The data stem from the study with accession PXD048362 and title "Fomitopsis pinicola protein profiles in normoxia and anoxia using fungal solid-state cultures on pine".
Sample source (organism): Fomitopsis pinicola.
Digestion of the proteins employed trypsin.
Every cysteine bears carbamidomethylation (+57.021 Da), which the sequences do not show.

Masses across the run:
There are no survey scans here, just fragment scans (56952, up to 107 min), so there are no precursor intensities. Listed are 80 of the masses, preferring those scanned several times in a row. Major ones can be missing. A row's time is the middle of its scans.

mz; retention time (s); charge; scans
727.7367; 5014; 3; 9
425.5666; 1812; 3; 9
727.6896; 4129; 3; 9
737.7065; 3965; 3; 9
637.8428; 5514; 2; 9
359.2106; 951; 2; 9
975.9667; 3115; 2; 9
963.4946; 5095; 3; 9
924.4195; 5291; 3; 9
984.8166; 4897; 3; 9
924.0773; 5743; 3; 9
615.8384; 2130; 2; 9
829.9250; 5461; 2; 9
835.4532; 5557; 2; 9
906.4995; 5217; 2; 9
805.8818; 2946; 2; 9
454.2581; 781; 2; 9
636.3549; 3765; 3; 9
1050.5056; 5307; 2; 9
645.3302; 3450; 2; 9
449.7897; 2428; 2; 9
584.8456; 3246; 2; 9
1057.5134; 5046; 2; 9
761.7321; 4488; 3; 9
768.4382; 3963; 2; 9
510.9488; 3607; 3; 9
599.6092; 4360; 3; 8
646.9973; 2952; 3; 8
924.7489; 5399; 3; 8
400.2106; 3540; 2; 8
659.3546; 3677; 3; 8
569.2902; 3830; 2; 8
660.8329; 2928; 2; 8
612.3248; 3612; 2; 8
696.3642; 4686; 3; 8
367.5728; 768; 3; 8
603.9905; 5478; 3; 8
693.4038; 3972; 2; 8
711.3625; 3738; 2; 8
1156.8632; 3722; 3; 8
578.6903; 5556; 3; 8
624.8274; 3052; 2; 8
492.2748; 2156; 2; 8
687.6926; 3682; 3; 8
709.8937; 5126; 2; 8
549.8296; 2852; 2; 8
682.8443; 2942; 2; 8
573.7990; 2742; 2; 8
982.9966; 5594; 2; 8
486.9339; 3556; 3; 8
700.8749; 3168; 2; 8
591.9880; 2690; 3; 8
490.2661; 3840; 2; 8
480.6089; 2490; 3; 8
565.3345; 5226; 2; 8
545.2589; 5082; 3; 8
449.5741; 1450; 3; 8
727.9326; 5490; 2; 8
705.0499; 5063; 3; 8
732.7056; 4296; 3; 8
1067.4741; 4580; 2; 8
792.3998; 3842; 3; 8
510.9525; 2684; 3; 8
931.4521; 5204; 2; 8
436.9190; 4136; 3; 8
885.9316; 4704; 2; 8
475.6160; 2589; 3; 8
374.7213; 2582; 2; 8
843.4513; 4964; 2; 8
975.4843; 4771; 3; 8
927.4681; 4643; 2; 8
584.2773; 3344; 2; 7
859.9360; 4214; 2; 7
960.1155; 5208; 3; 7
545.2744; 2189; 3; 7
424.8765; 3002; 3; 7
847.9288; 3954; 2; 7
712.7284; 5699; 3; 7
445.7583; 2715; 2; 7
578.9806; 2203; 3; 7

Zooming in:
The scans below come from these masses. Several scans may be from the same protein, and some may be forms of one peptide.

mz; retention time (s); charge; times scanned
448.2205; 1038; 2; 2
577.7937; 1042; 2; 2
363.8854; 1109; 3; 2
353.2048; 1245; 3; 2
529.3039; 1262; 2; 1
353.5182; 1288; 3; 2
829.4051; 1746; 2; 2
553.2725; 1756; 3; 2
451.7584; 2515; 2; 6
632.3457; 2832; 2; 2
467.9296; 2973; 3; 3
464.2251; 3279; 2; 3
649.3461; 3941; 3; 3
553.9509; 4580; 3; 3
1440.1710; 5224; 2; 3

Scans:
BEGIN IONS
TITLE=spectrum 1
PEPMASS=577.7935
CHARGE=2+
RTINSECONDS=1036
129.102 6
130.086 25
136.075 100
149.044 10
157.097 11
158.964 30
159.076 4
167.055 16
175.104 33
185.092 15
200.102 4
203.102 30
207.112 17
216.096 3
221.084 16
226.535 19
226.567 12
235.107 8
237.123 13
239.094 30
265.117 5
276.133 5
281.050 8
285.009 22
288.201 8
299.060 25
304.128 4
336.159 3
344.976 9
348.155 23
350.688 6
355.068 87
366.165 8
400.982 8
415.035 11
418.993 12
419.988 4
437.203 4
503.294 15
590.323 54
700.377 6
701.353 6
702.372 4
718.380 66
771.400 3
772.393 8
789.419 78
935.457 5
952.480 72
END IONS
Interpretation: TTYAQSSQIR (confidence 99%)
From: Small ribosomal subunit protein eS1 (RPS1, S8DW07, Fomitopsis schrenkii)
Ions assigned:
- y2, 288.20
- y4, 503.29
- y5, 590.32
- y6, 718.38
- y7, 789.42
- y8, 952.48
- b2, 203.10
- b3, 366.17
- b4, 437.20
- y6-H2O, 700.38
- y6-NH3, 701.35
- y6-H2O 2+, 350.69
- y7-H2O, 771.40
- y7-NH3, 772.39
- y8-NH3, 935.46
- b2-H2O, 185.09
- b3-H2O, 348.16
- a2, 175.10
- int(AQ), 200.10
- int(YA-CO), 207.11
- int(QS), 216.10
- int(YA), 235.11
- int(TY-CO), 237.12
- int(TY), 265.12
- imm Y, 136.08

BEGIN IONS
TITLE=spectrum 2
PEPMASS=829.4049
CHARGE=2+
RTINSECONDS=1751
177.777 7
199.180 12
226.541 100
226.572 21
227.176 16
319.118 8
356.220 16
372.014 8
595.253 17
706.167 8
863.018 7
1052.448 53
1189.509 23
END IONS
Interpretation: LLELHGESTDETGTR (confidence 90%)
From: Small ribosomal subunit protein eS1 (RPS1, S8DW07, Fomitopsis schrenkii)
Ions assigned:
- y10, 1052.45
- y11, 1189.51
- y11 2+, 595.25
- b2, 227.18
- b3, 356.22
- a2, 199.18

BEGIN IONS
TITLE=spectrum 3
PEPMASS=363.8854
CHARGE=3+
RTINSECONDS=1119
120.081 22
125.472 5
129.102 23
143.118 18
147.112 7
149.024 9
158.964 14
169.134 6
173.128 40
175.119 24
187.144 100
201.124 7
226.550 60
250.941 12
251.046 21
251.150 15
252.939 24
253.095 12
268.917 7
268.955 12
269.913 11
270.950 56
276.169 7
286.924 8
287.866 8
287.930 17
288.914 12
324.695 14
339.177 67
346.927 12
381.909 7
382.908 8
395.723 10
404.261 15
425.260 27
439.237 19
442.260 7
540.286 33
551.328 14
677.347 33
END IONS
Interpretation: KVVDPFTRK (confidence 90%)
From: Small ribosomal subunit protein eS1 (RPS1, S8DW07, Fomitopsis schrenkii)
Ions assigned:
- y1, 147.11
- y3, 404.26
- y4, 551.33
- y4 2+, 276.17
- y5 2+, 324.70
- b4, 442.26
- y1-H2O, 129.10
- imm F, 120.08

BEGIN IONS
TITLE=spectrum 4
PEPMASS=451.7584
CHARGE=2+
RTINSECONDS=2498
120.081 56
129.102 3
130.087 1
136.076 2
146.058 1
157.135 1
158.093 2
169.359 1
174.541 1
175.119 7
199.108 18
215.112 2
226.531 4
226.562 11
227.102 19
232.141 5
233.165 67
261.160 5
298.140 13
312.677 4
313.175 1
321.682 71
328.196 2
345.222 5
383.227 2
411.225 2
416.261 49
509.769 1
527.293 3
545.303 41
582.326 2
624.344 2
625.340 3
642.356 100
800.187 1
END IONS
Interpretation: FLPEAIGR (confidence 50%); or FIPEAIGR (confidence 50%)
Leucine and isoleucine cannot be told apart here.
From: Small ribosomal subunit protein eS1 (RPS1, S8DW07, Fomitopsis schrenkii)
Ions assigned, assuming the first:
- y1, 175.12
- y2, 232.14
- y3, 345.22
- y4, 416.26
- y5, 545.30
- y6, 642.36
- y6 2+, 321.68
- b2, 261.16
- y1-NH3, 158.09
- y2-NH3, 215.11
- y3-NH3, 328.20
- y5-H2O, 527.29
- y6-H2O, 624.34
- y6-H2O 2+, 312.68
- a2, 233.17
- int(PE-CO), 199.11
- int(PE), 227.10
- int(PEA), 298.14
- int(LPEA), 411.23
- imm F, 120.08

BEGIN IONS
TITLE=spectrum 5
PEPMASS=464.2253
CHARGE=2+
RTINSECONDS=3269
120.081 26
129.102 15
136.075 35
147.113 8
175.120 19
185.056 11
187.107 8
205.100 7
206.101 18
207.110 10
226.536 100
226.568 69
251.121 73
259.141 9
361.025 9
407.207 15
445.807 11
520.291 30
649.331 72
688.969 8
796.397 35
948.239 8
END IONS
Interpretation: MFEIMTR (confidence 99%)
From: Small ribosomal subunit protein eS1 (RPS1, S8DW07, Fomitopsis schrenkii)
Ions assigned:
- y1, 175.12
- y3, 407.21
- y4, 520.29
- y5, 649.33
- y6, 796.40
- y2-NH3, 259.14
- a2, 251.12
- imm F, 120.08

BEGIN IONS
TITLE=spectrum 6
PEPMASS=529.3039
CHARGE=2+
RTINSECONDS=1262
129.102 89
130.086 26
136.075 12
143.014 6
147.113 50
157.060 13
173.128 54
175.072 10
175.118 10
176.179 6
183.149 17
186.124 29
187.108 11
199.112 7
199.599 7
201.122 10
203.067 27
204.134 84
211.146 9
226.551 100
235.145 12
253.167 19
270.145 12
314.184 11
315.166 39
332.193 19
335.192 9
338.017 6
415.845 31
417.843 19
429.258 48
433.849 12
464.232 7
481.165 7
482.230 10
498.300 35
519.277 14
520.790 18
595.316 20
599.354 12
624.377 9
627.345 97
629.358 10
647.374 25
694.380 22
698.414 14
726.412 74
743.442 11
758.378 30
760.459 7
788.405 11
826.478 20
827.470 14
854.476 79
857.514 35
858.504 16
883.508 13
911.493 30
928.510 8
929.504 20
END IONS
Interpretation: LRIDEVQGK (confidence 99%)
From: Small ribosomal subunit protein eS1 (RPS1, S8DW07, Fomitopsis schrenkii)
Ions assigned:
- y1, 147.11
- y2, 204.13
- y3, 332.19
- y7, 788.41
- b4, 498.30
- b5, 627.35
- b6, 726.41
- b7, 854.48
- b8, 911.49
- y1-H2O, 129.10
- y1-NH3, 130.09
- y2-H2O, 186.12
- y2-NH3, 187.11
- y3-H2O, 314.18
- y3-NH3, 315.17
- b2-NH3, 253.17
- a5, 599.35
- a6, 698.41
- a7, 826.48
- precursor-NH3 2+, 520.79

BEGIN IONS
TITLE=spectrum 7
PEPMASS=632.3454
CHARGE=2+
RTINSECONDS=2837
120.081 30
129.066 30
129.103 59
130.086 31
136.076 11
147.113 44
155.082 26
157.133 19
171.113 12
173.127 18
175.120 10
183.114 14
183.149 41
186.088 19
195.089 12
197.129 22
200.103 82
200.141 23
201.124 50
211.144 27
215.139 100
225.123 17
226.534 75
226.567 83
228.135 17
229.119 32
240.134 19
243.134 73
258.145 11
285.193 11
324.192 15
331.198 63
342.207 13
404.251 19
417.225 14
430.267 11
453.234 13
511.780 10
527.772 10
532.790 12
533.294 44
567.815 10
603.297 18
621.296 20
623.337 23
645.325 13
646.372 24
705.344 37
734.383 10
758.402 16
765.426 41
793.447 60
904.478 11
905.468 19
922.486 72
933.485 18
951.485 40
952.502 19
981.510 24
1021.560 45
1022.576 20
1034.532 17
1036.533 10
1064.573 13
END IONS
Interpretation: ELVEFIEKEK (confidence 99%)
From: 2,3-bisphosphoglycerate-independent phosphoglycerate mutase (FOMPIDRAFT_1024867, S8E343, Fomitopsis schrenkii)
Ions assigned:
- y1, 147.11
- y3, 404.25
- y4, 533.29
- y5, 646.37
- y6, 793.45
- y7, 922.49
- y8, 1021.56
- b2, 243.13
- y1-H2O, 129.10
- y1-NH3, 130.09
- y2-H2O, 258.15
- y7-H2O, 904.48
- y7-NH3, 905.47
- b2-H2O, 225.12
- b3-H2O, 324.19
- b4-H2O, 453.23
- a2, 215.14
- precursor-H2O 2+, 623.34
- imm F, 120.08

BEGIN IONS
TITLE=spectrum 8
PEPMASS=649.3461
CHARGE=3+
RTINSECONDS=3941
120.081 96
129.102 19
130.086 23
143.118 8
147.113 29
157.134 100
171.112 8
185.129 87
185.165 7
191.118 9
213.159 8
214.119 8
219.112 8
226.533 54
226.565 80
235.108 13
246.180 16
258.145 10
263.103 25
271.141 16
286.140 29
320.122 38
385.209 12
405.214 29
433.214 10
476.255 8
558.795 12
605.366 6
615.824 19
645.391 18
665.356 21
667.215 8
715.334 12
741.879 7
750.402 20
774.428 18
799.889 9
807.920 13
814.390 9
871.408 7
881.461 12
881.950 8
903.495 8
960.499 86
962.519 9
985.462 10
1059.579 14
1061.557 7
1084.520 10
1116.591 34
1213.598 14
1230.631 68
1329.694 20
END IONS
Interpretation: IAFDGLVNGVGEEGKDVVK (confidence 99%)
From: 2,3-bisphosphoglycerate-independent phosphoglycerate mutase (FOMPIDRAFT_1024867, S8E343, Fomitopsis schrenkii)
Ions assigned:
- y1, 147.11
- y2, 246.18
- y6, 645.39
- y7, 774.43
- y8, 903.50
- y9, 960.50
- y10, 1059.58
- y11, 1116.59
- y11 2+, 558.80
- y12, 1230.63
- y12 2+, 615.82
- y13, 1329.69
- y13 2+, 665.36
- y15 2+, 750.40
- y16 2+, 807.92
- y17 2+, 881.46
- b2, 185.13
- y1-H2O, 129.10
- y1-NH3, 130.09
- y12-NH3, 1213.60
- a2, 157.13
- int(GL-CO), 143.12
- int(GL), 171.11
- int(LV-CO), 185.17
- int(AF-CO), 191.12
- int(LV), 213.16
- int(VN), 214.12
- int(AF), 219.11
- int(FD-CO), 235.11
- int(FD), 263.10
- int(VNG), 271.14
- int(DGL), 286.14
- int(FDG), 320.12
- int(DGLV), 385.21
- imm F, 120.08

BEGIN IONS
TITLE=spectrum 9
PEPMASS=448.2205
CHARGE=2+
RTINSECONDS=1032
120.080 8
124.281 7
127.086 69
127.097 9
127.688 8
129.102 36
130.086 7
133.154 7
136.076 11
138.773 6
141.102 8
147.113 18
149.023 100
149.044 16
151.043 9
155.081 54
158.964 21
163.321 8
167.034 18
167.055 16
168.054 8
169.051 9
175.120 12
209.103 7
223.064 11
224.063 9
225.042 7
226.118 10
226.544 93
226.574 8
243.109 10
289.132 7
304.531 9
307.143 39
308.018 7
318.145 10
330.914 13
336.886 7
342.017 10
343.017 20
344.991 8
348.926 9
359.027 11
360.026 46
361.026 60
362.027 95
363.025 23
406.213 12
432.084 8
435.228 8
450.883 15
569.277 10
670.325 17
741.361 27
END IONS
Interpretation: GPATYVCK (confidence 99%)
From: galacturonan 1,4-alpha-galacturonidase (FOMPIDRAFT_101707, S8DSM3, Fomitopsis schrenkii)
Ions assigned:
- y1, 147.11
- y2, 307.14
- y3, 406.21
- y4, 569.28
- y5, 670.33
- y6, 741.36
- b2, 155.08
- b3, 226.12
- y1-H2O, 129.10
- y1-NH3, 130.09
- y2-H2O, 289.13
- a2, 127.09
- imm Y, 136.08

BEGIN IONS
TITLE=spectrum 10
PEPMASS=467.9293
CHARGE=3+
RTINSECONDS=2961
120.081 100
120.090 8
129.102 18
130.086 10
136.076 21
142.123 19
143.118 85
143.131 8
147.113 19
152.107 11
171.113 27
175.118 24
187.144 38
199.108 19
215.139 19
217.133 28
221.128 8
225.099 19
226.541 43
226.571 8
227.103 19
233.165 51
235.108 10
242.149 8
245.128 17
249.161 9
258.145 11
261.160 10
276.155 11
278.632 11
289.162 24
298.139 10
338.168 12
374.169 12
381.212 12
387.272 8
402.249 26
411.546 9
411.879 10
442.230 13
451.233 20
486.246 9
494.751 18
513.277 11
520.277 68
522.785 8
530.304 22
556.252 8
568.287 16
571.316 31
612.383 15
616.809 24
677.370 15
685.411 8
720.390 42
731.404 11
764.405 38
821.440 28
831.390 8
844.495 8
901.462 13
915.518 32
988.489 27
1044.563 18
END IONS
Interpretation: FLPEAIGREIEK (confidence 50%); or FIPEAIGREIEK (confidence 50%)
Leucine and isoleucine cannot be told apart here.
From: Small ribosomal subunit protein eS1 (RPS1, S8DW07, Fomitopsis schrenkii)
Ions assigned, assuming the first:
- y1, 147.11
- y2, 276.16
- y6, 731.40
- y7, 844.50
- y8, 915.52
- y9, 1044.56
- y9 2+, 522.79
- y10 2+, 571.32
- y10 3+, 381.21
- b2, 261.16
- y1-H2O, 129.10
- y1-NH3, 130.09
- y2-H2O, 258.15
- a2, 233.17
- int(AIG), 242.15
- int(PEA), 298.14
- imm F, 120.08

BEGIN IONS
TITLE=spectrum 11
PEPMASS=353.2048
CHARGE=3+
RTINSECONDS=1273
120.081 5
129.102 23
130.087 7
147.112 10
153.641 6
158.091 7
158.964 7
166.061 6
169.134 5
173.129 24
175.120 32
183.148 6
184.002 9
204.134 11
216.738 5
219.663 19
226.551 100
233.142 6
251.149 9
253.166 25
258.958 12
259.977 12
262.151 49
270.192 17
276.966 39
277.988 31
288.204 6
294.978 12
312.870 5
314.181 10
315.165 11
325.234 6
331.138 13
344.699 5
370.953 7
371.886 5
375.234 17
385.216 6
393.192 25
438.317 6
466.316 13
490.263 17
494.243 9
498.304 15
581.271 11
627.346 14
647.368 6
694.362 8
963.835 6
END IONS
The same neutral mass as scan 6, in a different charge state and at about the same time. Recurring here: scan 6's b4, b5, y1 and y2.
Interpretation: LRIDEVQGK (confidence 99%)
From: Small ribosomal subunit protein eS1 (RPS1, S8DW07, Fomitopsis schrenkii)
Ions assigned:
- y1, 147.11
- y2, 204.13
- b2, 270.19
- b4, 498.30
- b5, 627.35
- y1-H2O, 129.10
- y1-NH3, 130.09
- y3-H2O, 314.18
- y3-NH3, 315.17
- b2-NH3, 253.17

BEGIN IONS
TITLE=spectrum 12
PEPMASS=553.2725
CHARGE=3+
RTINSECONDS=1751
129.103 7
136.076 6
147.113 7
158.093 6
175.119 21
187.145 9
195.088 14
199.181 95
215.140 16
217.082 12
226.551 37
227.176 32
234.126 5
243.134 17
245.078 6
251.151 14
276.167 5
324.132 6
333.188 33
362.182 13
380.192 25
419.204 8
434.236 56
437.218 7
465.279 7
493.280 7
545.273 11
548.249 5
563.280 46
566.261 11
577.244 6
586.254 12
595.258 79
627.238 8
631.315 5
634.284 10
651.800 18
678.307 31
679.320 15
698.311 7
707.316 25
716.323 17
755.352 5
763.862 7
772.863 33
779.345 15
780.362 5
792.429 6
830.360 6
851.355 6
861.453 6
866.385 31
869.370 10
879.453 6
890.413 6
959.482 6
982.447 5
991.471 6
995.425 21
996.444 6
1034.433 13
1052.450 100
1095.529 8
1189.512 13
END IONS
The same neutral mass as scan 2, in a different charge state and at about the same time. The peaks in common include that scan's b2, y10, y11 and y11 2+.
Interpretation: LLELHGESTDETGTR (confidence 99%)
From: Small ribosomal subunit protein eS1 (RPS1, S8DW07, Fomitopsis schrenkii)
Ions assigned:
- y1, 175.12
- y2, 276.17
- y3, 333.19
- y4, 434.24
- y5, 563.28
- y6, 678.31
- y7, 779.35
- y8, 866.39
- y9, 995.43
- y10, 1052.45
- y11, 1189.51
- y11 2+, 595.26
- y12 2+, 651.80
- y13 2+, 716.32
- y14 2+, 772.86
- b2, 227.18
- b7, 792.43
- b8, 879.45
- b10, 1095.53
- y1-NH3, 158.09
- y5-H2O, 545.27
- y10-H2O, 1034.43
- y11-H2O 2+, 586.25
- y13-H2O 2+, 707.32
- y14-H2O 2+, 763.86
- b8-H2O, 861.45
- a2, 199.18
- int(HG), 195.09
- int(LE-CO), 215.14
- int(ES), 217.08
- int(LE), 243.13
- int(DE), 245.08
- int(LH), 251.15
- int(HGE), 324.13
- int(ELH-H2O), 362.18
- int(ELH), 380.19
- int(ELHG), 437.22
- int(LELH), 493.28

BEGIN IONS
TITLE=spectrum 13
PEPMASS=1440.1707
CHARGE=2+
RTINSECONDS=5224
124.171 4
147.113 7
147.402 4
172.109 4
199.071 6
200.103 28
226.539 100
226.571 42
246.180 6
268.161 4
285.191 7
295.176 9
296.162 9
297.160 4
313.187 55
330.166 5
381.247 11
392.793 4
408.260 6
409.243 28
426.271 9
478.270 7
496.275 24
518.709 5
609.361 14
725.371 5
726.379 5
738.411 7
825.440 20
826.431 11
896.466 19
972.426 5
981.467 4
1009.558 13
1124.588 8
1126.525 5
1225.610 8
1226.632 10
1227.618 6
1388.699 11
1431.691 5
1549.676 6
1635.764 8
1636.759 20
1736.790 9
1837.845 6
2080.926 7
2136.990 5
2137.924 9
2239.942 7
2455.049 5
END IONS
Interpretation: unidentified
A peptide near this m/z would explain some peaks: QAILSETGGGETTSCYTDLASELSYVK (2+), giving y1 147.11, b2 200.10, y2 246.18, b3 313.19, y3 409.24, b4 426.27, y4 496.28, y5 609.36, y7 825.44, y8 896.47, y9 1009.56, y10 1124.59, y12 1388.70, y14 1635.76, y16 1837.85, y19 2080.93

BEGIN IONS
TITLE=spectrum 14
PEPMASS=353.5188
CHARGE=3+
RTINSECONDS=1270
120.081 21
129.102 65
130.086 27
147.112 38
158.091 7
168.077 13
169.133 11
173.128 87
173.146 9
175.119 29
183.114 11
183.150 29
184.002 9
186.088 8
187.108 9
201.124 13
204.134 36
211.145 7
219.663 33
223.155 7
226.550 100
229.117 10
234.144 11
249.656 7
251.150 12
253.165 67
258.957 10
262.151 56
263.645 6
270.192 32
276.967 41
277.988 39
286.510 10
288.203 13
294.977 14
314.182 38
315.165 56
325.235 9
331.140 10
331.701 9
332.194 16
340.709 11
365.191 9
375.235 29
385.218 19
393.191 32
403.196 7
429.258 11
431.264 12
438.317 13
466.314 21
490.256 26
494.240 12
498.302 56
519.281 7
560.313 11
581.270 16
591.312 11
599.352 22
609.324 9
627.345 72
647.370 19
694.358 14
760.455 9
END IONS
Interpretation: NLHISTMSR (confidence 90%)
From: 2,3-bisphosphoglycerate-independent phosphoglycerate mutase (FOMPIDRAFT_1024867, S8E343, Fomitopsis schrenkii)
Ions assigned:
- y1, 175.12
- y2, 262.15
- y3, 393.19
- y4, 494.24
- y5, 581.27
- y6, 694.36
- b3, 365.19
- y1-NH3, 158.09

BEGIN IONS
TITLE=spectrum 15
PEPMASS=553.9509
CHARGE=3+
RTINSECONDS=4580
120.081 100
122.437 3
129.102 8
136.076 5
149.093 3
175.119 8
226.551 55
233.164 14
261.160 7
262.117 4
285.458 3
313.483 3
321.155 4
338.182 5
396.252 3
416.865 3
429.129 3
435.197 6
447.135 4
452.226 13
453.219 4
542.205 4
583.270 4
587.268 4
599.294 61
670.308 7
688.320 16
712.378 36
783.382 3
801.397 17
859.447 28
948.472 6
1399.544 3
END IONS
Interpretation: IKDDDTLFLFNYR (confidence 99%)
From: 2,3-bisphosphoglycerate-independent phosphoglycerate mutase (FOMPIDRAFT_1024867, S8E343, Fomitopsis schrenkii)
Ions assigned:
- y1, 175.12
- y2, 338.18
- y3, 452.23
- y4, 599.29
- y5, 712.38
- y6, 859.45
- b5, 587.27
- b6, 688.32
- b7, 801.40
- b8, 948.47
- y2-NH3, 321.16
- y3-NH3, 435.20
- b6-H2O, 670.31
- b7-H2O, 783.38
- int(LF-CO), 233.16
- int(LF), 261.16
- int(FN), 262.12
- int(DDDT), 447.14
- imm F, 120.08
- imm Y, 136.08

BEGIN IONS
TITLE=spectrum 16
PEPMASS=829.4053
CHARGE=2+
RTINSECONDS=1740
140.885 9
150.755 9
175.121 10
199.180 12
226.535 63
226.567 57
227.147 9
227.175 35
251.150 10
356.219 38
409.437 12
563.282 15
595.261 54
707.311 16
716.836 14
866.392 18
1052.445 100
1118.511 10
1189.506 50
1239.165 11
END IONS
Same neutral mass as scan 12, in a different charge state and at about the same time. Shared peaks include that scan's b2, y1, y5, y8, y10, y11 and y11 2+.
Interpretation: LLELHGESTDETGTR (confidence 99%)
From: Small ribosomal subunit protein eS1 (RPS1, S8DW07, Fomitopsis schrenkii)
Ions assigned:
- y1, 175.12
- y5, 563.28
- y8, 866.39
- y10, 1052.45
- y11, 1189.51
- y11 2+, 595.26
- b2, 227.18
- b3, 356.22
- y13-H2O 2+, 707.31
- a2, 199.18
- int(LH), 251.15

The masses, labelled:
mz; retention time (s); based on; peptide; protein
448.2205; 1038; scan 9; GPATYVCK; galacturonan 1,4-alpha-galacturonidase (S8DSM3)
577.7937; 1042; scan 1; TTYAQSSQIR; RPS1
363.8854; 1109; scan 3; KVVDPFTRK; RPS1
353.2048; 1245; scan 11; LRIDEVQGK; RPS1
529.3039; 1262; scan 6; LRIDEVQGK; RPS1
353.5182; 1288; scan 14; NLHISTMSR; 2,3-bisphosphoglycerate-independent phosphoglycerate mutase (S8E343)
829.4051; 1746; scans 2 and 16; LLELHGESTDETGTR; RPS1
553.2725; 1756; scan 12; LLELHGESTDETGTR; RPS1
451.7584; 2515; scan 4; FLPEAIGR (I or L uncertain); RPS1
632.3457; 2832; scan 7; ELVEFIEKEK; 2,3-bisphosphoglycerate-independent phosphoglycerate mutase (S8E343)
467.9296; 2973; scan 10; FLPEAIGREIEK (I or L uncertain); RPS1
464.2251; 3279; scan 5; MFEIMTR; RPS1
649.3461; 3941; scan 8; IAFDGLVNGVGEEGKDVVK; 2,3-bisphosphoglycerate-independent phosphoglycerate mutase (S8E343)
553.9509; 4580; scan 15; IKDDDTLFLFNYR; 2,3-bisphosphoglycerate-independent phosphoglycerate mutase (S8E343)
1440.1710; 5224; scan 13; unlabelled; -

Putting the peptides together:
- Scans 1, 2, 3, 4, 5, 6, 10, 11, 12 and 16: 7 peptides of Small ribosomal subunit protein eS1 (RPS1, S8DW07, Fomitopsis schrenkii). These scans cover residues 29-37, 96-104, 163-172, 178-184, 198-209 and 238-252 of its 266 residues.
- Scans 7, 8, 14 and 15: 4 peptides of 2,3-bisphosphoglycerate-independent phosphoglycerate mutase (FOMPIDRAFT_1024867, S8E343, Fomitopsis schrenkii). These scans cover residues 170-179, 204-222, 249-261 and 286-294 of its 520 residues.